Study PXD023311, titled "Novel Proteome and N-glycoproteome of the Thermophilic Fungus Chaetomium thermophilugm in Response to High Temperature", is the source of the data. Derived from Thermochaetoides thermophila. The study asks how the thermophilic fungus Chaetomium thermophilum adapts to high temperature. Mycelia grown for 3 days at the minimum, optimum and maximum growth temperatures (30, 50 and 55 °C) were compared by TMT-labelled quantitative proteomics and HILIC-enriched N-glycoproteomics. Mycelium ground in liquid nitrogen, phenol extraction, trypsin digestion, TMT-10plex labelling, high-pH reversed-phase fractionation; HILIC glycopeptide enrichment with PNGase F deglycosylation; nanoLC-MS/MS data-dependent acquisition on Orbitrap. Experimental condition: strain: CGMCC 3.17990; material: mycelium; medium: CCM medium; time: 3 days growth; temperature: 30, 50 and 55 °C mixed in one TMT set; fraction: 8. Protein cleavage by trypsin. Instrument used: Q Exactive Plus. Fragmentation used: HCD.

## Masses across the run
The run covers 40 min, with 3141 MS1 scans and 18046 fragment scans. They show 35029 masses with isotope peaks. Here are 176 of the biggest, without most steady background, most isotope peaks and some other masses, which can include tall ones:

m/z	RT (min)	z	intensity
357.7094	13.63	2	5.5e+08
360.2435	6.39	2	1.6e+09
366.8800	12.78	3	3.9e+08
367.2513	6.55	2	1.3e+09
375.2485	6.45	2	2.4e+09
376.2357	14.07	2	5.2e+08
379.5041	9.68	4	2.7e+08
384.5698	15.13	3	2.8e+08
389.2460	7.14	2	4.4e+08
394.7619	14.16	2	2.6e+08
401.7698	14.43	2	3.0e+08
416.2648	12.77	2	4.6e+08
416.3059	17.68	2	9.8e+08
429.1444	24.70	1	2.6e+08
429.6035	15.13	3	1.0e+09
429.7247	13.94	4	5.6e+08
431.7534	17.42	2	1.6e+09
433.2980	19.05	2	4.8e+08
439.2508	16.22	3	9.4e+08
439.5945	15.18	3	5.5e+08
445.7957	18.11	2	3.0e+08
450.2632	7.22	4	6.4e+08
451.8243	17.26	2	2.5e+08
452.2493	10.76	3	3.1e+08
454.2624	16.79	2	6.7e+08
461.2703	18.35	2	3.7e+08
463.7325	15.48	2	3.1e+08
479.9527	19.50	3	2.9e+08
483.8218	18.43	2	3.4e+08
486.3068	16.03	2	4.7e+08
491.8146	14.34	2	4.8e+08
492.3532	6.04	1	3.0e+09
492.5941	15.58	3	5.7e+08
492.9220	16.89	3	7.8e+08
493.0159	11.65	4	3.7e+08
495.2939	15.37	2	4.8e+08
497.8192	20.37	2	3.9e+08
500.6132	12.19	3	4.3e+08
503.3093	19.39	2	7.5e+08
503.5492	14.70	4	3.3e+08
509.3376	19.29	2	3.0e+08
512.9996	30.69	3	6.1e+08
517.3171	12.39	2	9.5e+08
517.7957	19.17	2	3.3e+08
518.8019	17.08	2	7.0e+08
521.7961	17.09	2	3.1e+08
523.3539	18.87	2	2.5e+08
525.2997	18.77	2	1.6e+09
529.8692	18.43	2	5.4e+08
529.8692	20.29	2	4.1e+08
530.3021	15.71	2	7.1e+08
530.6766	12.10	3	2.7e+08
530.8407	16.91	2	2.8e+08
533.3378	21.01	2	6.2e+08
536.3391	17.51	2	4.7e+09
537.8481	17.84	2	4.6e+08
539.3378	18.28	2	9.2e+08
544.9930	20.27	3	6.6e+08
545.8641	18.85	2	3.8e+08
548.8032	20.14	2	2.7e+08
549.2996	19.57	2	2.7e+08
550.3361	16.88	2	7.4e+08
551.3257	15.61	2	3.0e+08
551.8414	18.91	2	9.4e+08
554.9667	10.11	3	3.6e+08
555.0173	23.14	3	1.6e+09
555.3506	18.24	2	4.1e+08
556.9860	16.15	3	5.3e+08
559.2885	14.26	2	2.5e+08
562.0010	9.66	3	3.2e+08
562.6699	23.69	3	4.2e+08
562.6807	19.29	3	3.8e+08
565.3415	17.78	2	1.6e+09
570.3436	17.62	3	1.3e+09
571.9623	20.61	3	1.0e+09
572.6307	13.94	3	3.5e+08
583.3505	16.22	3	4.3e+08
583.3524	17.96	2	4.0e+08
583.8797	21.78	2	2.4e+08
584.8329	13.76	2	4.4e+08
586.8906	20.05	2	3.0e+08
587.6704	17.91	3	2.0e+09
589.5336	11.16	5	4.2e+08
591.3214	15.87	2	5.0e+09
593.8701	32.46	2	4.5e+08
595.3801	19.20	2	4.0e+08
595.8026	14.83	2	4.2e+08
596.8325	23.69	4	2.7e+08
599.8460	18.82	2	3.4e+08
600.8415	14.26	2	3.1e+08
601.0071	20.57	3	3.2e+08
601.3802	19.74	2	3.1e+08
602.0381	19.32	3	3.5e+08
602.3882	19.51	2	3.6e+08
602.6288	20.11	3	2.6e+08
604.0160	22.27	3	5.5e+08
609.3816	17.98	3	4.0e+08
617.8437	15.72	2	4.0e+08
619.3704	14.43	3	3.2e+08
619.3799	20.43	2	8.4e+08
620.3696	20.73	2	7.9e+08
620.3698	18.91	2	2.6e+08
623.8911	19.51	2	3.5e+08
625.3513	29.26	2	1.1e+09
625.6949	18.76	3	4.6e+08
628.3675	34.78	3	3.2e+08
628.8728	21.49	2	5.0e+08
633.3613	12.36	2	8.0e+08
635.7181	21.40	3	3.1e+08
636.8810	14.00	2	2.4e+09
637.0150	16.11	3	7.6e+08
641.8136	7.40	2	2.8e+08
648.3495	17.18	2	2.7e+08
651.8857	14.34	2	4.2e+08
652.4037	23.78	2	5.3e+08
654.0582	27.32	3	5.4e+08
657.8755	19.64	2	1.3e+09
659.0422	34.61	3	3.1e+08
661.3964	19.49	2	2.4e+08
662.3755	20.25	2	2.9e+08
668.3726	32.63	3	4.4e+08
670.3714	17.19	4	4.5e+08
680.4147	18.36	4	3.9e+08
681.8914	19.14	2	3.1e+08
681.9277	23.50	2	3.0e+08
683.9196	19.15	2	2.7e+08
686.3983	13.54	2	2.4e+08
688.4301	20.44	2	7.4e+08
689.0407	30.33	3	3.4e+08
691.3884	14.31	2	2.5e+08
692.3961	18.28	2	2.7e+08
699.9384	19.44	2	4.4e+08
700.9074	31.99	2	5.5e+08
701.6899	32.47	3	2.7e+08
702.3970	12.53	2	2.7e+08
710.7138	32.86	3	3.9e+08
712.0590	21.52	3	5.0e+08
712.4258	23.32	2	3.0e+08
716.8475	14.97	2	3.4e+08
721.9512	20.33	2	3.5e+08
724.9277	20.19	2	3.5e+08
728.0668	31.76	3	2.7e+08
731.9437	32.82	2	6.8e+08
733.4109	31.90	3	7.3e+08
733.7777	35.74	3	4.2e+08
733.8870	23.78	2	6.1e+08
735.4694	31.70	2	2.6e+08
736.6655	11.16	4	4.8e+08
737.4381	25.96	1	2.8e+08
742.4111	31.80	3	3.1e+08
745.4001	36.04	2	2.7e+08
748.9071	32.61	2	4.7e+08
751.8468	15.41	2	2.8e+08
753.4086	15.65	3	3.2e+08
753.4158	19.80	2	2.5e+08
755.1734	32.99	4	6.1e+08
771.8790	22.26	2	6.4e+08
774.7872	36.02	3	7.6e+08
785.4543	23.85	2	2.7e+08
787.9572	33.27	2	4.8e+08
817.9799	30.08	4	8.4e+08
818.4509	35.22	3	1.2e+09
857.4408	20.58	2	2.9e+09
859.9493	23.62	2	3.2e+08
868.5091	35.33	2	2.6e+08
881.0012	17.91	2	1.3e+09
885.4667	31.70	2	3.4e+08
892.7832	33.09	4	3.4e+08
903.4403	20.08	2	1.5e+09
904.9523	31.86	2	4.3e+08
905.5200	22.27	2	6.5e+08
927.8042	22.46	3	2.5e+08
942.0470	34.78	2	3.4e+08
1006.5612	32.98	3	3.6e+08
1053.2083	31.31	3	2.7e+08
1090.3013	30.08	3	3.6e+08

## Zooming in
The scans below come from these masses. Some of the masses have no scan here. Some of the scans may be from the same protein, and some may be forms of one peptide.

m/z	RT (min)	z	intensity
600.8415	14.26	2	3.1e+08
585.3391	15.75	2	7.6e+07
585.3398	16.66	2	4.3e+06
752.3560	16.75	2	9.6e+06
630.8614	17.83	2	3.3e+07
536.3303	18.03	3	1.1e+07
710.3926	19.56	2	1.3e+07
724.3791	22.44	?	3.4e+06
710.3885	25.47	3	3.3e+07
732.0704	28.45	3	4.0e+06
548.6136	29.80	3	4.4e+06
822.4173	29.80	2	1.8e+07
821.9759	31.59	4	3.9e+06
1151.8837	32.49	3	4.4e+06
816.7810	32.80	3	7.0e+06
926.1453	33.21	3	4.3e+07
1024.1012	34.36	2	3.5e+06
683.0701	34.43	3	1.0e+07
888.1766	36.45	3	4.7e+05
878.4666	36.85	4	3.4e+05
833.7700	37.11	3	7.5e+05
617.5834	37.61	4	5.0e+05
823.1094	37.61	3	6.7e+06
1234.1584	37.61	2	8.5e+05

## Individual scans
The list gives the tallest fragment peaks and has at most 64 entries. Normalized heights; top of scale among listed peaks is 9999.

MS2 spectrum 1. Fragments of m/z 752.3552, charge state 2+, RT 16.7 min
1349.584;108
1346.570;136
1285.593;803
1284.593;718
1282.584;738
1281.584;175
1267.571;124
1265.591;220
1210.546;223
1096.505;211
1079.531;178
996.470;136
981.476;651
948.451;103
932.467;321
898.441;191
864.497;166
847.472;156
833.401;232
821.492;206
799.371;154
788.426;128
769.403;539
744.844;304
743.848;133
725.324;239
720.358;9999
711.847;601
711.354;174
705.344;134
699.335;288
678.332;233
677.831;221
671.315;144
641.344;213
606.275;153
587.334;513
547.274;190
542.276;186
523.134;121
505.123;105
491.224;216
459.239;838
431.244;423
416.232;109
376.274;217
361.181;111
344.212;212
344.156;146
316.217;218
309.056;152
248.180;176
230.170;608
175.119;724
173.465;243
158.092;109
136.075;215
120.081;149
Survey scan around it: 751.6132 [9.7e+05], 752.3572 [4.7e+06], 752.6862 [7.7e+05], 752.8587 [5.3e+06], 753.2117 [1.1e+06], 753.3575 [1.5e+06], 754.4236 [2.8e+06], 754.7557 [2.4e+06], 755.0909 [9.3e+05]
Annotation: 120.081 -> imm(F), 136.075 -> imm(Y), 158.092 -> y1-NH3+, 175.119 -> y1+, 230.170 -> cleaved tag, 316.217 -> a1+, 344.156 -> y3-NH3+, 344.212 -> b1+, 361.181 -> y3+, 431.244 -> a2+, 459.239 -> b2+, 491.224 -> y4-NH3+, 542.276 -> b3-CH4SO+, 606.275 -> b3+, 641.344 -> b4-CH4SO+, 671.315 -> y5+, 705.344 -> b4+, 720.358 -> prec-CH4SO++, 743.848 -> prec-NH3++, 769.403 -> b5-CH4SO+, 799.371 -> y6+, 833.401 -> b5+, 898.441 -> y7+, 932.467 -> b6-CH4SO+, 981.476 -> y8-CH4SO+, 996.470 -> b6+, 1079.531 -> b7-CH4SO+, 1096.505 -> y9-CH4SO+, 1265.591 -> b9-CH4SO+
Best hit: (tmt)-NDM(ox)VQYFGER
Certainty: 0.99
Could also be: -
From: 5-methyltetrahydropteroyltriglutamate--homocysteine S-methyltransferase (CTHT_0023250, G0S4R4, Chaetomium thermophilum)

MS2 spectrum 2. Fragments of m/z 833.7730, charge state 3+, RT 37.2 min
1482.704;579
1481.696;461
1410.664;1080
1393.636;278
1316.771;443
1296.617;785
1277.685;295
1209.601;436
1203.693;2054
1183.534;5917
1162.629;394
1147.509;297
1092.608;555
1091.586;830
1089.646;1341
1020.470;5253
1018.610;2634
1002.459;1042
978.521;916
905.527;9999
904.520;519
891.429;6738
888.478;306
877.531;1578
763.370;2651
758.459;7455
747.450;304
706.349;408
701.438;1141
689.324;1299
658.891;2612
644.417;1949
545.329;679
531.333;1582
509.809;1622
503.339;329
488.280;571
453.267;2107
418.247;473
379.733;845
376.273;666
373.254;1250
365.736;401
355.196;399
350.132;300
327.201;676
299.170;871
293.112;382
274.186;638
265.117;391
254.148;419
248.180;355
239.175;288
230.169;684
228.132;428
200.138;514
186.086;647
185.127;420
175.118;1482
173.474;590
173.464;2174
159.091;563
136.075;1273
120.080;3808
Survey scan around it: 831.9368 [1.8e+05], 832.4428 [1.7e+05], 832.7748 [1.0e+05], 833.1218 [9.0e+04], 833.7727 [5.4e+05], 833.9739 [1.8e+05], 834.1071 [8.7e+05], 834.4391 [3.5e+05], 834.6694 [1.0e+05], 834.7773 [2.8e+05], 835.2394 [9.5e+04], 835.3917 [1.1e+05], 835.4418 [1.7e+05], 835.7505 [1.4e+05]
Annotation: 120.080 -> imm(F), 136.075 -> imm(Y), 159.091 -> imm(W), 175.118 -> y1+, 185.127 -> internal-LA, 186.086 -> internal-AN, 200.138 -> internal-NL-CO, 228.132 -> internal-NL, 230.169 -> cleaved tag, 265.117 -> internal-YE-CO, 274.186 -> y2+, 293.112 -> internal-YE, 299.170 -> internal-LAN, 350.132 -> internal-YEG, 373.254 -> y3+, 418.247 -> b2+, 488.280 -> y4+, 503.339 -> a3+, 531.333 -> b3+, 644.417 -> b4+, 689.324 -> y5-NH3+, 701.438 -> b5+, 706.349 -> y5+, 758.459 -> b6+, 763.370 -> y6+, 877.531 -> a7+, 891.429 -> y8+, 905.527 -> b7+, 1002.459 -> y9-H2O+, 1018.610 -> b8+, 1020.470 -> y9+, 1089.646 -> b9+, 1183.534 -> y10+, 1203.693 -> b10+, 1296.617 -> y11+, 1316.771 -> b11+, 1393.636 -> y12-NH3+, 1410.664 -> y12+, 1481.696 -> y13+, 1482.704 -> y13+ 13C
Best hit: (tmt)-STIIGGFLANLYEGAGW(diox)DVVR
Certainty: 0.90
Could also be: -
From: arginine--tRNA ligase (CTHT_0039930, G0S8Q1, Chaetomium thermophilum)

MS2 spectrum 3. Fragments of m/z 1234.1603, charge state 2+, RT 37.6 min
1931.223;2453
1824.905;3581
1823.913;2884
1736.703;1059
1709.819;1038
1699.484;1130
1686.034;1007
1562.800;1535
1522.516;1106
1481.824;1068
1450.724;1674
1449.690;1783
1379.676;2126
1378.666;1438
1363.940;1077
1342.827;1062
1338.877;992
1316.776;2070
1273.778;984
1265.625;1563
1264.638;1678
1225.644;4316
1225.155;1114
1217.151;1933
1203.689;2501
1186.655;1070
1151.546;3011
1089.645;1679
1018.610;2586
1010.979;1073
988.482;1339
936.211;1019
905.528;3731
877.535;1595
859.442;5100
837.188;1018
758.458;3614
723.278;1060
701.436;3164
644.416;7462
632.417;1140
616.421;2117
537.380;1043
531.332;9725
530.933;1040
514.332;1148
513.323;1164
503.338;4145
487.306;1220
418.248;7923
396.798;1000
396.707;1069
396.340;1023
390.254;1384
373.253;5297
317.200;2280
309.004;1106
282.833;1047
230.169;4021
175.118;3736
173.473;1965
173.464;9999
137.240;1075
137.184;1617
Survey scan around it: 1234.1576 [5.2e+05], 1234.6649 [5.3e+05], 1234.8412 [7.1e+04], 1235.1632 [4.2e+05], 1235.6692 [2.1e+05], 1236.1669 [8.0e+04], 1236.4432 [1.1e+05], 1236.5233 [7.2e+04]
Compared with scan 2, this peptide measures about 31.99 Da lighter. The peaks in common include scan 2's b6+, b7+, b8+, b9+, b10+, b11+, y1+ and y3+. Shifted by that mass: scan 2's y8+ to 859.442, y9+ to 988.482, y10+ to 1151.546, y11+ to 1264.638, y12+ to 1378.666.
Annotation: 175.118 -> y1+, 230.169 -> cleaved tag, 317.200 -> b1+, 373.253 -> y3+, 390.254 -> a2+, 418.248 -> b2+, 503.338 -> a3+, 513.323 -> b3-H2O+, 531.332 -> b3+, 616.421 -> a4+, 644.416 -> b4+, 701.436 -> b5+, 758.458 -> b6+, 859.442 -> y8+, 877.535 -> a7+, 905.528 -> b7+, 988.482 -> y9+, 1018.610 -> b8+, 1089.645 -> b9+, 1151.546 -> y10+, 1186.655 -> b10-NH3+, 1203.689 -> b10+, 1225.155 -> prec-H2O++, 1225.644 -> prec-NH3++, 1264.638 -> y11+, 1316.776 -> b11+, 1378.666 -> y12+, 1379.676 -> y12+ 13C, 1449.690 -> y13+, 1562.800 -> y14+, 1823.913 -> y17+, 1824.905 -> y17+ 13C
Best hit: (tmt)-STIIGGFLANLYEGAGWDVVR
Certainty: 0.99
Could also be: -
From: arginine--tRNA ligase (CTHT_0039930, G0S8Q1, Chaetomium thermophilum)

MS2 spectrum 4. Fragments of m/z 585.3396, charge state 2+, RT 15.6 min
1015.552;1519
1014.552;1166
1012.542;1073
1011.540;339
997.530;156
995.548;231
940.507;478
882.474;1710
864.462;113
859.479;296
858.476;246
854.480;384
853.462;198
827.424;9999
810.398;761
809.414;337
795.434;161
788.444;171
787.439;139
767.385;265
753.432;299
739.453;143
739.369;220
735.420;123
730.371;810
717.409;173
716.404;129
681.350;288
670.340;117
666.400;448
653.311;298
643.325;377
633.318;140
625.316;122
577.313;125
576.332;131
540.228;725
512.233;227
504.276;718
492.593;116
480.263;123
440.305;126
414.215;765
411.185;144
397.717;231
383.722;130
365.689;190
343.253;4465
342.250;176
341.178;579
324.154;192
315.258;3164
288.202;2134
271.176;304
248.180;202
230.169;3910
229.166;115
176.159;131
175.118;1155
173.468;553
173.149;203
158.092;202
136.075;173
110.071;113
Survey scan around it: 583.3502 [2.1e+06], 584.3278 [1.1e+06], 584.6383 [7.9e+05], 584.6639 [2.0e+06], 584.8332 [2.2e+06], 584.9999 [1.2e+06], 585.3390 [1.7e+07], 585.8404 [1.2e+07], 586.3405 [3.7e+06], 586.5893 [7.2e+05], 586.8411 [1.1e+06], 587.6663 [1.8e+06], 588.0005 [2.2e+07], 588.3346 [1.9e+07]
Annotation: 158.092 -> y1-NH3+, 175.118 -> y1+, 230.169 -> cleaved tag, 271.176 -> y2-NH3+, 288.202 -> y2+, 315.258 -> a1+, 324.154 -> internal-PPE, 343.253 -> b1+, 365.689 -> y6++, 411.185 -> internal-PPES, 414.215 -> y7++, 440.305 -> b2+, 504.276 -> y4+, 540.228 -> internal-PPESE, 576.332 -> prec-H2O++, 633.318 -> y5+, 653.311 -> internal-PPESEI, 666.400 -> b4+, 730.371 -> y6+, 735.420 -> b5-H2O+, 753.432 -> b5+, 809.414 -> y7-H2O+, 810.398 -> y7-NH3+, 827.424 -> y7+, 854.480 -> a6+, 864.462 -> b6-H2O+, 882.474 -> b6+
Best hit: (tmt)-IPPESEIR
Certainty: 0.99
Could also be: -
From: 5-methyltetrahydropteroyltriglutamate--homocysteine S-methyltransferase (CTHT_0023250, G0S4R4, Chaetomium thermophilum)

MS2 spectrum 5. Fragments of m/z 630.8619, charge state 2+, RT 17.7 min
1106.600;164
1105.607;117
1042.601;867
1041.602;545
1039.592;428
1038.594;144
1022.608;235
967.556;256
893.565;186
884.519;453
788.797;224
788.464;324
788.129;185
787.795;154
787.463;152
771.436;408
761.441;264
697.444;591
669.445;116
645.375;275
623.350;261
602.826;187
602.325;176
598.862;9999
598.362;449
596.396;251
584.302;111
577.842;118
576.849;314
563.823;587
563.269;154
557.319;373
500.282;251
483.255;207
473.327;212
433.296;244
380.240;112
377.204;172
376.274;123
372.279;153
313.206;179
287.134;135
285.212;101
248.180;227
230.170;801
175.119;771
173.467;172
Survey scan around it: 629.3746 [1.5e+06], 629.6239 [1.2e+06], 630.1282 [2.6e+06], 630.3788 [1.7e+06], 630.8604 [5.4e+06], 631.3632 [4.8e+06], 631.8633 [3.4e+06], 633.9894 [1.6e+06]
Annotation: 175.119 -> y1+, 230.170 -> cleaved tag, 287.134 -> y2-NH3+, 377.204 -> b1+, 483.255 -> y4-NH3+, 500.282 -> y4+, 584.302 -> y5-NH3+, 596.396 -> b4-CH4SO+, 598.862 -> prec-CH4SO++, 697.444 -> b5-CH4SO+, 761.441 -> b5+, 771.436 -> y7+, 884.519 -> y8+, 893.565 -> b7-CH4SO+, 1022.608 -> b8-CH4SO+
Best hit: (tmt)-M(ox)LGLTPVER
Certainty: 0.90
Could also be: -
From: arginine--tRNA ligase (CTHT_0039930, G0S8Q1, Chaetomium thermophilum)

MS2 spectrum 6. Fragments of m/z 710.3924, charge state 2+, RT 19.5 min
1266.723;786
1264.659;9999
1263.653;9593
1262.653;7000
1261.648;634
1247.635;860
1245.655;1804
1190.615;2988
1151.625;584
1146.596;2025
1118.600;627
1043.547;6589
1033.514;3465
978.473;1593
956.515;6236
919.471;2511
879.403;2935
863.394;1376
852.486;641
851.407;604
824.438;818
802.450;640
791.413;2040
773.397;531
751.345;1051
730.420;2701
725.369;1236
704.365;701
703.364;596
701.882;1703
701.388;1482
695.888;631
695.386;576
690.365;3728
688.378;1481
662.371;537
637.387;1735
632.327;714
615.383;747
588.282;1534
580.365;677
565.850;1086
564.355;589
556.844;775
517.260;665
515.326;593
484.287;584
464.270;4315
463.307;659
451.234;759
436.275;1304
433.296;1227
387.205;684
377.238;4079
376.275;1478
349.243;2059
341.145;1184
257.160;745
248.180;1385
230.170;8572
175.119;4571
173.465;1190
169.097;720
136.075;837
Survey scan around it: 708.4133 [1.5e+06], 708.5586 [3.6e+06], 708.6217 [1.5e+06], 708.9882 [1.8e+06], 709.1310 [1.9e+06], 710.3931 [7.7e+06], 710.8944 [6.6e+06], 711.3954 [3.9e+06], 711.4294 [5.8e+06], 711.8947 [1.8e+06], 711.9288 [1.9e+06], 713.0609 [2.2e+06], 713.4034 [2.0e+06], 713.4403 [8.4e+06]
Annotation: 175.119 -> y1+, 230.170 -> cleaved tag, 257.160 -> y2-NH3+, 349.243 -> a1+, 377.238 -> b1+, 436.275 -> a2+, 464.270 -> b2+, 484.287 -> y4-NH3+, 662.371 -> a4+, 690.365 -> b4+, 701.388 -> prec-H2O++, 701.882 -> prec-NH3++, 730.420 -> y6+, 773.397 -> b5-H2O+, 791.413 -> b5+, 919.471 -> b6+, 956.515 -> y8+, 1033.514 -> b7+, 1043.547 -> y9+, 1118.600 -> a8+, 1146.596 -> b8+, 1245.655 -> b9+
Best hit: (tmt)-FSPETQNLVR
Certainty: 0.99
Could also be: -
From: Importin N-terminal domain-containing protein (CTHT_0048920, G0SB52, Chaetomium thermophilum)

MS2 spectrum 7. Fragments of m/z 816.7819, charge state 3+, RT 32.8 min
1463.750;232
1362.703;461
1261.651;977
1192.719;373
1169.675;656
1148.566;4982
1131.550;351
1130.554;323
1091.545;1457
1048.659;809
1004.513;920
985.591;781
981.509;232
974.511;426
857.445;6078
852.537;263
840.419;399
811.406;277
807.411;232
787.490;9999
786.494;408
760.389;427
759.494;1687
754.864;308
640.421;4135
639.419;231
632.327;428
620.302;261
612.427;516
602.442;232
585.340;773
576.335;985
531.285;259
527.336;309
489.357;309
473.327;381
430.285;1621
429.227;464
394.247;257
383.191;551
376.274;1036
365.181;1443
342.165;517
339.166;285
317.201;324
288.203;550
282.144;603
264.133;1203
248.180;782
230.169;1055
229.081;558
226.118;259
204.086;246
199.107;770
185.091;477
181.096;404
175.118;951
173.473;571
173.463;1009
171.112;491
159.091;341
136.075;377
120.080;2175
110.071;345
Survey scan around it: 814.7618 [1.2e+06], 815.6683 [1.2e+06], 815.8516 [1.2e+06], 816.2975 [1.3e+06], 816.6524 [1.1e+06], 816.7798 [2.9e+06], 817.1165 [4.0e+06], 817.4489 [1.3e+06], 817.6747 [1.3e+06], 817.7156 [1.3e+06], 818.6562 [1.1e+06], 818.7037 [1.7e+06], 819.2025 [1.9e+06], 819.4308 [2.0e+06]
Annotation: 120.080 -> imm(F), 171.112 -> internal-IG, 175.118 -> y1+, 181.096 -> internal-PT-H2O, 199.107 -> internal-PT, 226.118 -> internal-PQ, 230.169 -> cleaved tag, 288.203 -> y2+, 317.201 -> b1+, 429.227 -> y7++, 430.285 -> b2+, 527.336 -> b3+, 531.285 -> y4+, 612.427 -> a4+, 640.421 -> b4+, 759.494 -> a5+, 760.389 -> y6+, 787.490 -> b5+, 840.419 -> y7-NH3+, 857.445 -> y7+, 985.591 -> b7+, 1004.513 -> y8+, 1091.545 -> y9+, 1130.554 -> y10-H2O+, 1131.550 -> y10-NH3+, 1148.566 -> y10+, 1169.675 -> b9-H2O+, 1261.651 -> y11+, 1362.703 -> y12+, 1463.750 -> y13+
Best hit: (tmt)-SLPLFPTTTIGSFPQTNEIR
Certainty: 0.99
Could also be: -
From: 5-methyltetrahydropteroyltriglutamate--homocysteine S-methyltransferase (CTHT_0023250, G0S4R4, Chaetomium thermophilum)

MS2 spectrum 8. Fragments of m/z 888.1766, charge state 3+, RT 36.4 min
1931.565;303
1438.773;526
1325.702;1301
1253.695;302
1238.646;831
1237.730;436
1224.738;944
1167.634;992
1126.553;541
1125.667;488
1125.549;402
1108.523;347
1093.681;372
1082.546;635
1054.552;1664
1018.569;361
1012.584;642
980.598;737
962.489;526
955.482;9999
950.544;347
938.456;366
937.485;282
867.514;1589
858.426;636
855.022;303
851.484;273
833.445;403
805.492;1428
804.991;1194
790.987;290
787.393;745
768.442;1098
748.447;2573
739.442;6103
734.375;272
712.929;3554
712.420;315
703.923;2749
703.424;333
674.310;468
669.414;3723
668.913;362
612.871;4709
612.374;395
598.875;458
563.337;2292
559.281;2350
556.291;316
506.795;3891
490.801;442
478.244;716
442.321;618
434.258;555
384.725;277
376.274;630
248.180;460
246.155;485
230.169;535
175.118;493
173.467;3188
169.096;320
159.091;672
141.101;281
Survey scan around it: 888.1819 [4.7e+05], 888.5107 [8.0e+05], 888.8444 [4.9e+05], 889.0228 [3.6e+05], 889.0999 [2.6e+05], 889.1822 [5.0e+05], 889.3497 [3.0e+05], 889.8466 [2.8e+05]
Annotation: 141.101 -> internal-PA-CO, 169.096 -> internal-PA, 175.118 -> y1+, 230.169 -> cleaved tag, 246.155 -> y2+, 478.244 -> y9++, 506.795 -> b4++, 559.281 -> y5+, 563.337 -> b5++, 612.871 -> b6++, 669.414 -> b7++, 674.310 -> y6+, 703.923 -> b8-H2O++, 712.929 -> b8++, 739.442 -> b9-H2O++, 748.447 -> b9++, 787.393 -> y7+, 804.991 -> b10++, 805.492 -> b10++ 13C, 858.426 -> y8+, 938.456 -> y9-NH3+, 955.482 -> y9+, 1012.584 -> b4+, 1054.552 -> y10+, 1125.667 -> b5+, 1167.634 -> y11+, 1224.738 -> b6+, 1325.702 -> y13+, 1438.773 -> y14+
Best hit: (tmt)-K(tmt)FYDIVLSALVPALDSPEAR
Certainty: 0.99
Could also be: -
From: Importin N-terminal domain-containing protein (CTHT_0048920, G0SB52, Chaetomium thermophilum)

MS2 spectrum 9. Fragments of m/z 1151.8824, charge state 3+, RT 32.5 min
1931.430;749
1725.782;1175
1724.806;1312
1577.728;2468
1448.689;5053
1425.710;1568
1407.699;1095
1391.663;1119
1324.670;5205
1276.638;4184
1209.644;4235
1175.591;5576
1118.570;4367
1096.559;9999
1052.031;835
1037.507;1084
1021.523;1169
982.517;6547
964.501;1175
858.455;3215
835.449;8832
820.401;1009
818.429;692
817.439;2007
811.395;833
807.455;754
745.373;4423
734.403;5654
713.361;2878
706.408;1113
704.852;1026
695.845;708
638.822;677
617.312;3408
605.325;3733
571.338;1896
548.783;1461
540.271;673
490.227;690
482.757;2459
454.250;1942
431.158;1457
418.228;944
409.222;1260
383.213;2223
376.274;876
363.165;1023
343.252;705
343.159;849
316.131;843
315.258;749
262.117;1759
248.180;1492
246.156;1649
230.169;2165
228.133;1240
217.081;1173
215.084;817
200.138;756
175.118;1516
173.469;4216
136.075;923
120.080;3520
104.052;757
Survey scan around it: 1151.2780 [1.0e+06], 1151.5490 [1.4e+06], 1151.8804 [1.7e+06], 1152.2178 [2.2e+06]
Annotation: 104.052 -> imm(M), 120.080 -> imm(F), 136.075 -> imm(Y), 175.118 -> y1+, 200.138 -> internal-NI-CO, 217.081 -> internal-DT, 228.133 -> internal-NI, 230.169 -> cleaved tag, 246.156 -> y2+, 262.117 -> internal-FN, 315.258 -> a1+, 343.159 -> internal-NID, 343.252 -> b1+, 363.165 -> internal-TFN, 383.213 -> y3+, 454.250 -> y4+, 490.227 -> internal-FNID, 571.338 -> b3+, 617.312 -> y5+, 638.822 -> y11++, 706.408 -> a4+, 734.403 -> b4+, 745.373 -> y6+, 807.455 -> a5+, 817.439 -> b5-H2O+, 818.429 -> b5-NH3+, 835.449 -> b5+, 858.455 -> y7+, 964.501 -> b6-H2O+, 982.517 -> b6+, 1021.523 -> y8+, 1096.559 -> b7+, 1118.570 -> y9+, 1175.591 -> y10+, 1209.644 -> b8+, 1276.638 -> y11+, 1324.670 -> b9+, 1391.663 -> y12+, 1407.699 -> b10-H2O+, 1425.710 -> b10+, 1448.689 -> y13+, 1577.728 -> y14+, 1724.806 -> y15+
Best hit: (tmt)-INNYTFNIDTMTAFEGDTGPYLQYAHAR picked at isotope +1
Certainty: 0.99
Could also be: -
From: arginine--tRNA ligase (CTHT_0039930, G0S8Q1, Chaetomium thermophilum)

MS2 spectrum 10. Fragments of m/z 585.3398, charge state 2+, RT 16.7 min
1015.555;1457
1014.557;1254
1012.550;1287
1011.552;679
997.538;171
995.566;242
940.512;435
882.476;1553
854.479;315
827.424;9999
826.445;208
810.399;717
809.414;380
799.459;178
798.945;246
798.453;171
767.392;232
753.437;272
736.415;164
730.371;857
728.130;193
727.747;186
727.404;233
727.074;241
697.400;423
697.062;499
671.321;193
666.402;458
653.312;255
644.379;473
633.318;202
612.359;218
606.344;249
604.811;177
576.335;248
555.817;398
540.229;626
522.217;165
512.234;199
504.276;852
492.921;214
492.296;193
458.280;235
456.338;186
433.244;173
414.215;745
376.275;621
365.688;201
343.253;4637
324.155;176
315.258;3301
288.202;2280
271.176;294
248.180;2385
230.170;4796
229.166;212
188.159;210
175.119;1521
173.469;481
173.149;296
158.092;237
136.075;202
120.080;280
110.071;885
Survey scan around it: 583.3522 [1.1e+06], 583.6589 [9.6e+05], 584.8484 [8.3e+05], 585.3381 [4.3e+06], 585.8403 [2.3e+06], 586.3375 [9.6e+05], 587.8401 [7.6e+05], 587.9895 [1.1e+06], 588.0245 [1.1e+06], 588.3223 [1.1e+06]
The same precursor as scan 4. The peaks in common include that scan's y1+, y2+, y4+, y5+, y6+, y6++, y7+ and y7++.
Annotation: 158.092 -> y1-NH3+, 175.119 -> y1+, 230.170 -> cleaved tag, 271.176 -> y2-NH3+, 288.202 -> y2+, 315.258 -> a1+, 324.155 -> internal-PPE, 343.253 -> b1+, 365.688 -> y6++, 414.215 -> y7++, 504.276 -> y4+, 540.229 -> internal-PPESE, 576.335 -> prec-H2O++, 633.318 -> y5+, 653.312 -> internal-PPESEI, 666.402 -> b4+, 730.371 -> y6+, 753.437 -> b5+, 809.414 -> y7-H2O+, 810.399 -> y7-NH3+, 827.424 -> y7+, 854.479 -> a6+, 882.476 -> b6+, 995.566 -> b7+
Best hit: (tmt)-IPPESEIR
Certainty: 0.99
Could also be: -
From: 5-methyltetrahydropteroyltriglutamate--homocysteine S-methyltransferase (CTHT_0023250, G0S4R4, Chaetomium thermophilum)

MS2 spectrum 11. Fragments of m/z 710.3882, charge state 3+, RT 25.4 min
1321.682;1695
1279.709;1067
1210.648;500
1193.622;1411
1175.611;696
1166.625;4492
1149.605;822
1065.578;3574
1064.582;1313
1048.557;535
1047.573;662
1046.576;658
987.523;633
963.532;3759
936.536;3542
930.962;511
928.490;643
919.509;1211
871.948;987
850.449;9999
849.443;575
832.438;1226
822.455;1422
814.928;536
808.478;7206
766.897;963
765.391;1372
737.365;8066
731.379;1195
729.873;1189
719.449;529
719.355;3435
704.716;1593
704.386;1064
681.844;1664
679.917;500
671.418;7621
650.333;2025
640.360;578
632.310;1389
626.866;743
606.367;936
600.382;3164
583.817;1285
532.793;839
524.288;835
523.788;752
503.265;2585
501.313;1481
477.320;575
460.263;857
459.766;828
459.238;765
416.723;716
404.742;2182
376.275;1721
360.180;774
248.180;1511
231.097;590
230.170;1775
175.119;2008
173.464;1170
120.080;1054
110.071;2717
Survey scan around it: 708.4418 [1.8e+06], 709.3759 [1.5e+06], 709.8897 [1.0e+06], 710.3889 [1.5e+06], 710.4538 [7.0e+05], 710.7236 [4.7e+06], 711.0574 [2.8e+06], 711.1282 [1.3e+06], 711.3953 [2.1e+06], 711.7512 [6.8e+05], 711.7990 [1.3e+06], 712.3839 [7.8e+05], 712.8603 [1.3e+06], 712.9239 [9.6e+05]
Annotation: 110.071 -> imm(H), 120.080 -> imm(F), 175.119 -> y1+, 230.170 -> cleaved tag, 231.097 -> internal-TE, 404.742 -> y7++, 460.263 -> y8-NH3++, 501.313 -> y4+, 503.265 -> b3+, 524.288 -> y9-H2O++, 583.817 -> y10++, 600.382 -> y5+, 640.360 -> y11++, 650.333 -> b4+, 671.418 -> y6+, 704.386 -> prec-H2O+++, 704.716 -> prec-NH3+++, 719.355 -> b5-H2O+, 729.873 -> b11++, 737.365 -> b5+, 765.391 -> b12++, 808.478 -> y7+, 814.928 -> b13++, 822.455 -> a6+, 832.438 -> b6-H2O+, 850.449 -> b6+, 871.948 -> b14++, 919.509 -> y8-NH3+, 928.490 -> b15++, 936.536 -> y8+, 963.532 -> b7+, 1046.576 -> b8-H2O+, 1047.573 -> y9-H2O+, 1048.557 -> y9-NH3+, 1064.582 -> b8+, 1065.578 -> y9+, 1149.605 -> y10-NH3+, 1166.625 -> y10+, 1175.611 -> b9-H2O+, 1193.622 -> b9+, 1279.709 -> y11+, 1321.682 -> b10+
Best hit: (tmt)-SADFSLLTEQHAVNIVR
Certainty: 0.99
Could also be: -
From: arginine--tRNA ligase (CTHT_0039930, G0S8Q1, Chaetomium thermophilum)

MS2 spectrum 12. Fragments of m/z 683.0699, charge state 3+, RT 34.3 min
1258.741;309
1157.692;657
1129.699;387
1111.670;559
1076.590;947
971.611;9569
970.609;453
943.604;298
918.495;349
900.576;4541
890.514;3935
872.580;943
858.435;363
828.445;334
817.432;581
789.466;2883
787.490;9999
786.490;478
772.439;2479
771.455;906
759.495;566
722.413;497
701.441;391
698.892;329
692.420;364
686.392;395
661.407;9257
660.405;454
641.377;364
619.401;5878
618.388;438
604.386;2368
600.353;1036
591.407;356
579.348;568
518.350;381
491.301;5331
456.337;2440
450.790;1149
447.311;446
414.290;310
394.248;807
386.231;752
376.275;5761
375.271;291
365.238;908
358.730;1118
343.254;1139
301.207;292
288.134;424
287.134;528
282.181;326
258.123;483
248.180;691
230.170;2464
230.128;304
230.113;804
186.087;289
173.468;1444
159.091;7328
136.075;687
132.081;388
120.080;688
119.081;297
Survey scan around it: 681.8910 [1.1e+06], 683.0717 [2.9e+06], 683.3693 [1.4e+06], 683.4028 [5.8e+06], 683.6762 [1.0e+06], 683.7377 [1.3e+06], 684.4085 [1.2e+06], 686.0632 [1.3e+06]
Annotation: 136.075 -> imm(Y), 159.091 -> imm(W), 186.087 -> internal-QG, 230.113 -> internal-TQ, 230.128 -> internal-AW-CO, 230.170 -> cleaved tag, 258.123 -> internal-AW, 282.181 -> internal-PAL, 287.134 -> internal-TQG, 288.134 -> internal-WT, 343.254 -> b1+, 376.275 -> y1+, 386.231 -> y5-H2O++, 456.337 -> b2+, 491.301 -> y2+, 591.407 -> a3+, 604.386 -> y3+, 619.401 -> b3+, 661.407 -> y4+, 759.495 -> a5+, 771.455 -> y5-H2O+, 772.439 -> y5-NH3+, 787.490 -> b5+, 789.466 -> y5+, 872.580 -> a6+, 890.514 -> y6+, 900.576 -> b6+, 971.611 -> b7+, 1076.590 -> y7+, 1129.699 -> a8+, 1157.692 -> b8+, 1258.741 -> b9+
Best hit: (tmt)-IIYPALAWTQGLDK(tmt)
Certainty: 0.99
Could also be: -
From: arginine--tRNA ligase (CTHT_0039930, G0S8Q1, Chaetomium thermophilum)

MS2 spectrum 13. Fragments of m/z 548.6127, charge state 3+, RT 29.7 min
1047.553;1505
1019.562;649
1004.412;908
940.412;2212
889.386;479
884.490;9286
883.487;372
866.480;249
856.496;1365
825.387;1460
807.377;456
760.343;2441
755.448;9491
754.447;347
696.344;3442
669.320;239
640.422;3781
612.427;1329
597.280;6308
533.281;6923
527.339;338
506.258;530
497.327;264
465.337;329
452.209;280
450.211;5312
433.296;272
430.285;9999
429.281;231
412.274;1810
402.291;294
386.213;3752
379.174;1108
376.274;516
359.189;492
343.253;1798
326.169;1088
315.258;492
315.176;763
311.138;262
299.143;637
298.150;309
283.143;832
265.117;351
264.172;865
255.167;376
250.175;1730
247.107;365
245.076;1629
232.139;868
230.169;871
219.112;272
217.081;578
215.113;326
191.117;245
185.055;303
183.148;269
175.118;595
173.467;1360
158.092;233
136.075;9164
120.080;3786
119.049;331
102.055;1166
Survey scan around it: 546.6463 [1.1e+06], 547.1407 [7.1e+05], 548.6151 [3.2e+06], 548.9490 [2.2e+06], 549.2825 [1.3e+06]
Annotation: 102.055 -> imm(E), 120.080 -> imm(F), 136.075 -> imm(Y), 158.092 -> y1-NH3+, 175.118 -> y1+, 191.117 -> internal-FA-CO, 215.113 -> y2-NH3+, 217.081 -> internal-DE-CO, 219.112 -> internal-FA, 230.169 -> cleaved tag, 232.139 -> y2+, 245.076 -> internal-DE, 283.143 -> internal-YF-CO, 299.143 -> y5++, 311.138 -> internal-YF, 315.176 -> y3-CH4SO+, 315.258 -> a1+, 326.169 -> internal-PLD, 343.253 -> b1+, 379.174 -> y3+, 386.213 -> y4-CH4SO+, 402.291 -> a2+, 412.274 -> b2-H2O+, 430.285 -> b2+, 450.211 -> y4+, 527.339 -> b3+, 533.281 -> y5-CH4SO+, 597.280 -> y5+, 612.427 -> a4+, 640.422 -> b4+, 696.344 -> y6-CH4SO+, 755.448 -> b5+, 760.343 -> y6+, 825.387 -> y7-CH4SO+, 856.496 -> a6+, 866.480 -> b6-H2O+, 884.490 -> b6+, 889.386 -> y7+, 940.412 -> y8-CH4SO+, 1004.412 -> y8+, 1019.562 -> a7+, 1047.553 -> b7+
Best hit: (tmt)-LSPLDEYFAM(ox)GR
Certainty: 0.99
Could also be: -
From: 5-methyltetrahydropteroyltriglutamate--homocysteine S-methyltransferase (CTHT_0023250, G0S4R4, Chaetomium thermophilum)

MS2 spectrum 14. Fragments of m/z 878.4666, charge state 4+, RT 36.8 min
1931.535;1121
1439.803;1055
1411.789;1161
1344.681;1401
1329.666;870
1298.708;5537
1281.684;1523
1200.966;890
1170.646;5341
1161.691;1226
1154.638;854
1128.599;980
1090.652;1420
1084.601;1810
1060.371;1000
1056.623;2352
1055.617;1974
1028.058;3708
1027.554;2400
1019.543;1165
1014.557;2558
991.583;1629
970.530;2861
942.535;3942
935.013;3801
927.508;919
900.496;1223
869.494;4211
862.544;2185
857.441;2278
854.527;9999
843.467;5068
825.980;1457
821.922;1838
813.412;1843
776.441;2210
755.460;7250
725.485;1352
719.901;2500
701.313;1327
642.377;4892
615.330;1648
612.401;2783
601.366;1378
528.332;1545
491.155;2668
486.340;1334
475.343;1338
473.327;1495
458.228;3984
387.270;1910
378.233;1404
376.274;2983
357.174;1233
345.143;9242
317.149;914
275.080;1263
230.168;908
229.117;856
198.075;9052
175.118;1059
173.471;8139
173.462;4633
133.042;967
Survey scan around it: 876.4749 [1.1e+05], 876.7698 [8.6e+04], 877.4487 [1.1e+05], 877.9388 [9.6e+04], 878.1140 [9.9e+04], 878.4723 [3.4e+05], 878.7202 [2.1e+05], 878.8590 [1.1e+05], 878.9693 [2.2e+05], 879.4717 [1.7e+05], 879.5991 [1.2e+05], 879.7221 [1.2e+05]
Annotation: 133.042 -> imm(C(cam)), 230.168 -> cleaved tag, 376.274 -> y1+, 475.343 -> y2+, 491.155 -> internal-C(cam)NTD, 528.332 -> b3+, 612.401 -> y3+, 642.377 -> b4+, 719.901 -> y10++, 725.485 -> y4+, 755.460 -> b5+, 776.441 -> y11++, 825.980 -> y12++, 854.527 -> b6+, 862.544 -> y5+, 869.494 -> y13++, 935.013 -> y14++, 970.530 -> y15++, 991.583 -> y6+, 1014.557 -> b7+, 1027.554 -> y16++, 1028.058 -> y16++ 13C, 1090.652 -> y7+, 1128.599 -> b8+, 1161.691 -> y8+, 1344.681 -> b10+
Best hit: (tmt)-NIANLVC(cam)NTDLNAMSVINYAVEHLHVK(tmt)
Certainty: 0.99
Could also be: -
From: Carbonic anhydrase (CTHT_0017790, G0S2M7, Chaetomium thermophilum)

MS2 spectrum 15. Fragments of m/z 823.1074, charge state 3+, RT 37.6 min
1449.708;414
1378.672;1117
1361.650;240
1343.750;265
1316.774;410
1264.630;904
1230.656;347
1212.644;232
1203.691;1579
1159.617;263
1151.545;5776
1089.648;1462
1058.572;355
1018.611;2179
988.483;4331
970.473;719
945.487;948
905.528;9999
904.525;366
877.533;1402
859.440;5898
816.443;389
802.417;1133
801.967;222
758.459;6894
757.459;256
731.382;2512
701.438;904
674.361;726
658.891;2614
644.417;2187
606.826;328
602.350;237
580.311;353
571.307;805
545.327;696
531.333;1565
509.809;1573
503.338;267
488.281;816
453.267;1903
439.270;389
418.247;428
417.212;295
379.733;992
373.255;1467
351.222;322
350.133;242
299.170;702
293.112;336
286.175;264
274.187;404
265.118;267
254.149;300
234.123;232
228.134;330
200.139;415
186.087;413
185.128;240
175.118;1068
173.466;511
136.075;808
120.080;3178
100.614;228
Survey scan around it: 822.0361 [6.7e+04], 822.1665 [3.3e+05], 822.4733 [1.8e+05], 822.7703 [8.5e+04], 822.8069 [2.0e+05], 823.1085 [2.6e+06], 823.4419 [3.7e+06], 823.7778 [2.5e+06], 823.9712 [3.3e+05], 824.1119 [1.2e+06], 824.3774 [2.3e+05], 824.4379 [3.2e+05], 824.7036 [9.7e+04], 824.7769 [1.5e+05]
Same neutral mass as scan 3, at another charge and at about the same time. The peaks in common include that scan's y1+, y3+, y8+, y9+, y10+, y11+, y12+ and y13+.
Annotation: 120.080 -> imm(F), 136.075 -> imm(Y), 175.118 -> y1+, 185.128 -> internal-LA, 186.087 -> internal-AN, 200.139 -> internal-NL-CO, 228.134 -> internal-NL, 265.118 -> internal-YE-CO, 274.187 -> y2+, 293.112 -> internal-YE, 299.170 -> internal-LAN, 350.133 -> internal-YEG, 373.255 -> y3+, 418.247 -> b2+, 488.281 -> y4+, 503.338 -> a3+, 531.333 -> b3+, 644.417 -> b4+, 674.361 -> y5+, 701.438 -> b5+, 731.382 -> y6+, 758.459 -> b6+, 802.417 -> y7+, 859.440 -> y8+, 877.533 -> a7+, 905.528 -> b7+, 970.473 -> y9-H2O+, 988.483 -> y9+, 1018.611 -> b8+, 1089.648 -> b9+, 1151.545 -> y10+, 1203.691 -> b10+, 1264.630 -> y11+, 1316.774 -> b11+, 1361.650 -> y12-NH3+, 1378.672 -> y12+, 1449.708 -> y13+
Best hit: (tmt)-STIIGGFLANLYEGAGWDVVR
Certainty: 0.99
Could also be: -
From: arginine--tRNA ligase (CTHT_0039930, G0S8Q1, Chaetomium thermophilum)

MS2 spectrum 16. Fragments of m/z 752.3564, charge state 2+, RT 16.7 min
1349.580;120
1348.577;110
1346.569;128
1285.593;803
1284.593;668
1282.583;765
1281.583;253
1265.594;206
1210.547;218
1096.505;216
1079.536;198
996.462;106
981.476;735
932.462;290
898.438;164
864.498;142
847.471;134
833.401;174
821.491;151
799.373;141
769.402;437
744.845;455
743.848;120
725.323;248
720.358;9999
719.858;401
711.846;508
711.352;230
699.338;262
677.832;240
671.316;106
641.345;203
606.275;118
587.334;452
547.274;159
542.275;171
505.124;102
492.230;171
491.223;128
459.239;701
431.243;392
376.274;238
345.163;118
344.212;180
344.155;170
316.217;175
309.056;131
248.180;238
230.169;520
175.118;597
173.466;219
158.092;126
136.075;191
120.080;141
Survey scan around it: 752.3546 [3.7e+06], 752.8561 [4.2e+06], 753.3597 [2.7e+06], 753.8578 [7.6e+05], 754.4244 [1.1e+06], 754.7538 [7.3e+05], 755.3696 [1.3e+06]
The same precursor as scan 1 and at about the same time. Recurring here: that scan's b2+, b3+, b5+, b6+, y1+, y5+, y6+ and y7+.
Annotation: 120.080 -> imm(F), 136.075 -> imm(Y), 158.092 -> y1-NH3+, 175.118 -> y1+, 230.169 -> cleaved tag, 316.217 -> a1+, 344.155 -> y3-NH3+, 344.212 -> b1+, 431.243 -> a2+, 459.239 -> b2+, 491.223 -> y4-NH3+, 542.275 -> b3-CH4SO+, 606.275 -> b3+, 641.345 -> b4-CH4SO+, 671.316 -> y5+, 720.358 -> prec-CH4SO++, 743.848 -> prec-NH3++, 769.402 -> b5-CH4SO+, 799.373 -> y6+, 833.401 -> b5+, 898.438 -> y7+, 932.462 -> b6-CH4SO+, 981.476 -> y8-CH4SO+, 996.462 -> b6+, 1079.536 -> b7-CH4SO+, 1096.505 -> y9-CH4SO+, 1265.594 -> b9-CH4SO+
Best hit: (tmt)-NDM(ox)VQYFGER
Certainty: 0.99
Could also be: -
From: 5-methyltetrahydropteroyltriglutamate--homocysteine S-methyltransferase (CTHT_0023250, G0S4R4, Chaetomium thermophilum)

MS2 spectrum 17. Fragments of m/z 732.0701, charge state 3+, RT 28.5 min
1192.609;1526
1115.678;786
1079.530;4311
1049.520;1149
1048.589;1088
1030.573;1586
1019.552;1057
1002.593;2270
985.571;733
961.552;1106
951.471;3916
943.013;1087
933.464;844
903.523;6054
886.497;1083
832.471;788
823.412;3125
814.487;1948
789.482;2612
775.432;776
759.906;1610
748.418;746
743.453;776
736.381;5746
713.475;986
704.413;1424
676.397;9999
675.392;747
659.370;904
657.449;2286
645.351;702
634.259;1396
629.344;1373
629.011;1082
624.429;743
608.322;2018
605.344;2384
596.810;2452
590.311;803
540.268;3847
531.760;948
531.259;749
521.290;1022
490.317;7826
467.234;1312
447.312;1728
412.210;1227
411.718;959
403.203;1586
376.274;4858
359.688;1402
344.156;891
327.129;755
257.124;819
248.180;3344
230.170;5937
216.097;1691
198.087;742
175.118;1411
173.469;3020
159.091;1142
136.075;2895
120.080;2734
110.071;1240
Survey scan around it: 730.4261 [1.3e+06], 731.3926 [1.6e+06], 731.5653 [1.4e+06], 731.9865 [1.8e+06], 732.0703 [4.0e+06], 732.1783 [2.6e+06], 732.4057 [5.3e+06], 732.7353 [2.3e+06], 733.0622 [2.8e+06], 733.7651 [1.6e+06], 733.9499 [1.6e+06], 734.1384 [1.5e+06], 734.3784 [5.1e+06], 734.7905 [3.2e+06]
Annotation: 136.075 -> imm(Y), 159.091 -> imm(W), 198.087 -> internal-SQ-H2O, 216.097 -> internal-SQ, 230.170 -> cleaved tag, 257.124 -> internal-QQ, 344.156 -> internal-QSQ, 376.274 -> y1+, 490.317 -> y2+, 521.290 -> b3+, 590.311 -> b4-H2O+, 608.322 -> b4+, 659.370 -> y3-NH3+, 676.397 -> y3+, 736.381 -> b5+, 789.482 -> y4+, 823.412 -> b6+, 886.497 -> y5-NH3+, 903.523 -> y5+, 933.464 -> b7-H2O+, 951.471 -> b7+, 985.571 -> y6-NH3+, 1002.593 -> y6+, 1079.530 -> b8+, 1115.678 -> y7+, 1192.609 -> b9+
Best hit: (tmt)-AYGSQSQQLVNLWNK(tmt)
Certainty: 0.99
Could also be: -
From: Importin N-terminal domain-containing protein (CTHT_0048920, G0SB52, Chaetomium thermophilum)

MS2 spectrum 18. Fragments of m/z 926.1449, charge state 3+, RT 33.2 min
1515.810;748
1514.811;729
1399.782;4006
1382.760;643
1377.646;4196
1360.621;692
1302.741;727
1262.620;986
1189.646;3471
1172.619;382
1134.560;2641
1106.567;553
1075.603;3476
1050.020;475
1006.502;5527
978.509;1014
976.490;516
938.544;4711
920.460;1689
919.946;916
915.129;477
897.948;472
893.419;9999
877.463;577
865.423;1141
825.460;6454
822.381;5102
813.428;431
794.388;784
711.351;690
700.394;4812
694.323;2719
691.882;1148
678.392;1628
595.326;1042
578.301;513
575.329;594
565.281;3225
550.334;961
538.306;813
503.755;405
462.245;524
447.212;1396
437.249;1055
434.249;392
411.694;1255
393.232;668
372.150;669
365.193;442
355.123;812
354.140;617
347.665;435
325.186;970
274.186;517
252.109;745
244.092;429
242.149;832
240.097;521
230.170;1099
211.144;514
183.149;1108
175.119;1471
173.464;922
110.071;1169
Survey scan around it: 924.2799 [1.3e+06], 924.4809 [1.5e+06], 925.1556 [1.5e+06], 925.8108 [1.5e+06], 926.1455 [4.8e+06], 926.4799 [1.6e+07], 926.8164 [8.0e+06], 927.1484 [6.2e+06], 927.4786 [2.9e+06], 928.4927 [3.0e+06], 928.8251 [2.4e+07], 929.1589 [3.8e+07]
Annotation: 110.071 -> imm(H), 175.119 -> y1+, 183.149 -> internal-PI-CO, 211.144 -> internal-PI, 230.170 -> cleaved tag, 242.149 -> internal-LQ, 244.092 -> internal-QD, 252.109 -> internal-NH, 274.186 -> y2+, 325.186 -> internal-PIN, 365.193 -> internal-INH, 372.150 -> internal-QQD, 393.232 -> b1+, 437.249 -> y3+, 462.245 -> internal-PINH, 538.306 -> y8++, 550.334 -> y4+, 565.281 -> b3+, 575.329 -> internal-PINHL, 595.326 -> y9++, 678.392 -> y5+, 691.882 -> y11-NH3++, 694.323 -> b4+, 700.394 -> y11++, 794.388 -> a5+, 813.428 -> y13-NH3++, 822.381 -> b5+, 825.460 -> y6+, 865.423 -> a6+, 893.419 -> b6+, 919.946 -> b14++, 938.544 -> y7+, 976.490 -> b15++, 978.509 -> a7+, 1006.502 -> b7+, 1050.020 -> b16++, 1075.603 -> y8+, 1106.567 -> a8+, 1134.560 -> b8+, 1172.619 -> y9-NH3+, 1189.646 -> y9+, 1262.620 -> b9+, 1302.741 -> y10+, 1360.621 -> b10-NH3+, 1377.646 -> b10+, 1382.760 -> y11-NH3+, 1399.782 -> y11+, 1514.811 -> y12+, 1515.810 -> y12+ 13C
Best hit: (tmt)-YGDEQALQQDPINHLFQLYVR
Certainty: 0.99
Could also be: -
From: arginine--tRNA ligase (CTHT_0039930, G0S8Q1, Chaetomium thermophilum)

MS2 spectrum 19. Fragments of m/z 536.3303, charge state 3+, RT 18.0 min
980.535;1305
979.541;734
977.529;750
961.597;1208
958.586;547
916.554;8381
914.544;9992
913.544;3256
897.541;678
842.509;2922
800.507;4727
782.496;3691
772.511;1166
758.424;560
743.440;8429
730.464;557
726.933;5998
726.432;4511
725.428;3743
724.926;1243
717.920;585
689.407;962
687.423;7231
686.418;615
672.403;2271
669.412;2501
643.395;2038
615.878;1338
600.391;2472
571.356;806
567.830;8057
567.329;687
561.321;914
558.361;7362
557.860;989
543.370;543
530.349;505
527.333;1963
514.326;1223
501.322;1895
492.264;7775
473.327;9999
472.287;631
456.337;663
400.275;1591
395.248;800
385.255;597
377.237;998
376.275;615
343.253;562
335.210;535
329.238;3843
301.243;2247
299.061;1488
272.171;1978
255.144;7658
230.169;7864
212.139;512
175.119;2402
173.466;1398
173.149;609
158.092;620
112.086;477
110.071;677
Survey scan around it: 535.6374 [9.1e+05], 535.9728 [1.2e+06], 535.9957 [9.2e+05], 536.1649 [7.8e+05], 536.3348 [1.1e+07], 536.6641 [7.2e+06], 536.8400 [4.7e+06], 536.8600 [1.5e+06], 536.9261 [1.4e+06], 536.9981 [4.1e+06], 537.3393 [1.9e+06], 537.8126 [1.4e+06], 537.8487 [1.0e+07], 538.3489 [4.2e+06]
Annotation: 230.169 -> cleaved tag, 376.275 -> y1+, 377.237 -> b1+, 473.327 -> y2+, 492.264 -> b2+, 558.361 -> y6++, 567.830 -> b6++, 615.878 -> y7++, 643.395 -> internal-N(deam)GLK(tmt)
Best hit: (tmt)-FN(deam)GLK(tmt)DPK(tmt)
Certainty: 0.90
Could also be: -
From: arginine--tRNA ligase (CTHT_0039930, G0S8Q1, Chaetomium thermophilum)

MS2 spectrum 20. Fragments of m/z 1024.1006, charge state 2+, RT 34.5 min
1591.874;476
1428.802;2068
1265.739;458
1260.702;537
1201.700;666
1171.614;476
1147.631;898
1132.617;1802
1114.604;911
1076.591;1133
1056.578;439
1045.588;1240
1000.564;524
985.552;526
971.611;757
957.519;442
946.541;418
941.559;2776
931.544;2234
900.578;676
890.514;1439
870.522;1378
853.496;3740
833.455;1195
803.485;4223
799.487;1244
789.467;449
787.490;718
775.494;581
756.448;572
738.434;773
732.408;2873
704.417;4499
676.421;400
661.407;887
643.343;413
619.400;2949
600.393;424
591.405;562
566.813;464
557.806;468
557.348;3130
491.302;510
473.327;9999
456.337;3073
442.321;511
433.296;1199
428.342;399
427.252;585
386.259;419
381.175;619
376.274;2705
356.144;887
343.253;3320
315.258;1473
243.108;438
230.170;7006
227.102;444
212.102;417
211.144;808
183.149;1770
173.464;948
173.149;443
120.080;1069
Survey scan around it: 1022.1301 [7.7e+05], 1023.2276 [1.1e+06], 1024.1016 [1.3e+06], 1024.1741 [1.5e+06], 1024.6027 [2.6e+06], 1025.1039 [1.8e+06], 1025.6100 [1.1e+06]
Same neutral mass as scan 12, at another charge and at about the same time. Shared peaks include scan 12's b6+, b7+, y1+, y2+, y4+, y5+, y6+ and y7+.
Annotation: 230.170 -> cleaved tag, 315.258 -> a1+, 343.253 -> b1+, 376.274 -> y1+, 428.342 -> a2+, 456.337 -> b2+, 491.302 -> y2+, 591.405 -> a3+, 619.400 -> b3+, 661.407 -> y4+, 787.490 -> b5+, 789.467 -> y5+, 890.514 -> y6+, 900.578 -> b6+, 971.611 -> b7+, 1076.591 -> y7+, 1147.631 -> y8+, 1260.702 -> y9+, 1428.802 -> y11+, 1591.874 -> y12+
Best hit: (tmt)-IIYPALAWTQGLDK(tmt)
Certainty: 0.99
Could also be: -
From: arginine--tRNA ligase (CTHT_0039930, G0S8Q1, Chaetomium thermophilum)

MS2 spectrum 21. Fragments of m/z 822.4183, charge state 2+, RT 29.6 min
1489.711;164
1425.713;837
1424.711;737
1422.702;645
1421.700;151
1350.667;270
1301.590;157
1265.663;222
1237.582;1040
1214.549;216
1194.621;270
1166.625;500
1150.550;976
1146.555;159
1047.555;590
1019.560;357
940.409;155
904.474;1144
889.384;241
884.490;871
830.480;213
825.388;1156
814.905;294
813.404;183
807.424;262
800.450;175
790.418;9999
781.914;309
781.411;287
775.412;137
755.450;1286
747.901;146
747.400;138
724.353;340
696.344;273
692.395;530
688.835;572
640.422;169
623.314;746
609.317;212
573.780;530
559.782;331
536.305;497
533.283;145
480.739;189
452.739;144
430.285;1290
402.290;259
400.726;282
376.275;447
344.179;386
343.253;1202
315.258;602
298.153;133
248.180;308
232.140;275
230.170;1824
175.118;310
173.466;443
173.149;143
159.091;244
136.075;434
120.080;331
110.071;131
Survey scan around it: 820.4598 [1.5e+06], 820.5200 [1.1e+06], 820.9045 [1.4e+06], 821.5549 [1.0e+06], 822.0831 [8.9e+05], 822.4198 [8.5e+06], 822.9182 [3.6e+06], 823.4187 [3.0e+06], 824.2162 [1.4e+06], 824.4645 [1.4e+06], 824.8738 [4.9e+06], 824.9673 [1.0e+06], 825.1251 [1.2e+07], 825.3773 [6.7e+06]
Same neutral mass as scan 13, in a different charge state and at about the same time. Recurring here: that scan's b2+, b4+, b5+, b6+, b7+, y1+, y2+ and y7+.
Annotation: 120.080 -> imm(F), 136.075 -> imm(Y), 175.118 -> y1+, 230.170 -> cleaved tag, 232.140 -> y2+, 315.258 -> a1+, 343.253 -> b1+, 402.290 -> a2+, 430.285 -> b2+, 533.283 -> y5-CH4SO+, 640.422 -> b4+, 696.344 -> y6-CH4SO+, 755.450 -> b5+, 790.418 -> prec-CH4SO++, 813.404 -> prec-H2O++, 825.388 -> y7-CH4SO+, 884.490 -> b6+, 889.384 -> y7+, 940.409 -> y8-CH4SO+, 1019.560 -> a7+, 1047.555 -> b7+, 1150.550 -> y10-CH4SO+, 1166.625 -> a8+, 1194.621 -> b8+, 1214.549 -> y10+, 1237.582 -> y11-CH4SO+, 1265.663 -> b9+, 1301.590 -> y11+
Best hit: (tmt)-LSPLDEYFAM(ox)GR
Certainty: 0.99
Could also be: -
From: 5-methyltetrahydropteroyltriglutamate--homocysteine S-methyltransferase (CTHT_0023250, G0S4R4, Chaetomium thermophilum)

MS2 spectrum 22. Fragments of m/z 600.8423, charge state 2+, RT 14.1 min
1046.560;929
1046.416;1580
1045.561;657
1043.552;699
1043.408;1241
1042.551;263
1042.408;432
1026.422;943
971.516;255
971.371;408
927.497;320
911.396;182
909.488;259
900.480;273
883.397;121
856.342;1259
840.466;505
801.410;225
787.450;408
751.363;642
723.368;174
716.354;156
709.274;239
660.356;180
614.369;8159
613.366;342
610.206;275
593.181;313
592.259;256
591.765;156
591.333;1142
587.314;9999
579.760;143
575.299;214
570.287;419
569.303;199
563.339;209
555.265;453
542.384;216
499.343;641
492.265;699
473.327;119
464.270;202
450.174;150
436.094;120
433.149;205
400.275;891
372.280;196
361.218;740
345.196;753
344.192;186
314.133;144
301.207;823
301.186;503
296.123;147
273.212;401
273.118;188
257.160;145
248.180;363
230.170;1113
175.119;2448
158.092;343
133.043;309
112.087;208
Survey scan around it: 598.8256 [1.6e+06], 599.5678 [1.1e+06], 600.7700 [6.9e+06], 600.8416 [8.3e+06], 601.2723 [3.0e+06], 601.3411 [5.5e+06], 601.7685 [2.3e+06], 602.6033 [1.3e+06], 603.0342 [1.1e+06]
Annotation: 112.087 -> imm(R-NH3), 158.092 -> y1-NH3+, 175.119 -> y1+, 230.170 -> cleaved tag, 257.160 -> y2-NH3+, 273.212 -> a1+, 296.123 -> internal-PES-H2O, 301.207 -> b1+, 314.133 -> internal-PES, 344.192 -> y3-NH3+, 361.218 -> y3+, 372.280 -> a2+, 400.275 -> b2+, 499.343 -> b3+, 569.303 -> y5-H2O+, 570.287 -> y5-NH3+, 587.314 -> y5+, 614.369 -> b4+, 801.410 -> y7+, 840.466 -> b6+, 900.480 -> y8+, 909.488 -> b7-H2O+, 927.497 -> b7+
Best hit: (tmt)-AVVDPESVR
Certainty: 0.99
Could also be: -
From: 5-methyltetrahydropteroyltriglutamate--homocysteine S-methyltransferase (CTHT_0023250, G0S4R4, Chaetomium thermophilum)
Further peaks fit a co-eluting peptide: (tmt)-DFVC(cam)C(cam)DR, charge 2, m/z 600.77; its peaks: 450.174 -> y3+, 492.265 -> b2+, 591.333 -> b3+, 610.206 -> y4+, 709.274 -> y5+, 751.363 -> b4+, 856.342 -> y6+, 911.396 -> b5+, 1026.422 -> b6+

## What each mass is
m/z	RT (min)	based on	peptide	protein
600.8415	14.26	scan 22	(tmt)-AVVDPESVR	5-methyltetrahydropteroyltriglutamate--homocysteine S-methyltransferase (G0S4R4)
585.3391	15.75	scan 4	(tmt)-IPPESEIR	5-methyltetrahydropteroyltriglutamate--homocysteine S-methyltransferase (G0S4R4)
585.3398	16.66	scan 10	(tmt)-IPPESEIR	5-methyltetrahydropteroyltriglutamate--homocysteine S-methyltransferase (G0S4R4)
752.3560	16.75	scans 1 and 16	(tmt)-NDM(ox)VQYFGER	5-methyltetrahydropteroyltriglutamate--homocysteine S-methyltransferase (G0S4R4)
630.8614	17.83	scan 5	(tmt)-M(ox)LGLTPVER	arginine--tRNA ligase (G0S8Q1)
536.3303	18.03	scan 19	(tmt)-FN(deam)GLK(tmt)DPK(tmt)	arginine--tRNA ligase (G0S8Q1)
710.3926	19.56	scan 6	(tmt)-FSPETQNLVR	Importin N-terminal domain-containing protein (G0SB52)
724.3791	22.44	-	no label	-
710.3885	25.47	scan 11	(tmt)-SADFSLLTEQHAVNIVR	arginine--tRNA ligase (G0S8Q1)
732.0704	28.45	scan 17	(tmt)-AYGSQSQQLVNLWNK(tmt)	Importin N-terminal domain-containing protein (G0SB52)
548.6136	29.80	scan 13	(tmt)-LSPLDEYFAM(ox)GR	5-methyltetrahydropteroyltriglutamate--homocysteine S-methyltransferase (G0S4R4)
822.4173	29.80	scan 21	(tmt)-LSPLDEYFAM(ox)GR	5-methyltetrahydropteroyltriglutamate--homocysteine S-methyltransferase (G0S4R4)
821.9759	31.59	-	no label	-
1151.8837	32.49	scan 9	(tmt)-INNYTFNIDTMTAFEGDTGPYLQYAHAR picked at isotope +1	arginine--tRNA ligase (G0S8Q1)
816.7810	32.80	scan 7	(tmt)-SLPLFPTTTIGSFPQTNEIR	5-methyltetrahydropteroyltriglutamate--homocysteine S-methyltransferase (G0S4R4)
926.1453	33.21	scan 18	(tmt)-YGDEQALQQDPINHLFQLYVR	arginine--tRNA ligase (G0S8Q1)
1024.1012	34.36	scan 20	(tmt)-IIYPALAWTQGLDK(tmt)	arginine--tRNA ligase (G0S8Q1)
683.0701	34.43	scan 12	(tmt)-IIYPALAWTQGLDK(tmt)	arginine--tRNA ligase (G0S8Q1)
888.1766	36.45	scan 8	(tmt)-K(tmt)FYDIVLSALVPALDSPEAR	Importin N-terminal domain-containing protein (G0SB52)
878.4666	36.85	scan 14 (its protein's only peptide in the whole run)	(tmt)-NIANLVC(cam)NTDLNAMSVINYAVEHLHVK(tmt)	Carbonic anhydrase (G0S2M7) (rests on one peptide)
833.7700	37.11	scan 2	(tmt)-STIIGGFLANLYEGAGW(diox)DVVR	arginine--tRNA ligase (G0S8Q1)
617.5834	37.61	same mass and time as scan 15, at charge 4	(tmt)-STIIGGFLANLYEGAGWDVVR	arginine--tRNA ligase (G0S8Q1)
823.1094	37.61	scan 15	(tmt)-STIIGGFLANLYEGAGWDVVR	arginine--tRNA ligase (G0S8Q1)
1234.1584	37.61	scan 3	(tmt)-STIIGGFLANLYEGAGWDVVR	arginine--tRNA ligase (G0S8Q1)

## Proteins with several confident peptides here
- Scans 1, 4, 7, 10, 13, 16, 21 and 22: 5 peptides of 5-methyltetrahydropteroyltriglutamate--homocysteine S-methyltransferase (CTHT_0023250, G0S4R4, Chaetomium thermophilum). These scans cover residues 88-99, 370-378, 432-451, 498-507 and 709-716 of its 769 residues.
- Scans 2, 3, 5, 9, 11, 12, 15, 18, 19 and 20: 7 peptides of arginine--tRNA ligase (CTHT_0039930, G0S8Q1, Chaetomium thermophilum). These scans cover residues 57-70, 144-151, 180-200, 221-241, 501-528, 545-561 and 630-638 of its 639 residues.
- Scans 6, 8 and 17: 3 peptides of Importin N-terminal domain-containing protein (CTHT_0048920, G0SB52, Chaetomium thermophilum). These scans cover residues 448-467, 738-752 and 1101-1110 of its 1114 residues.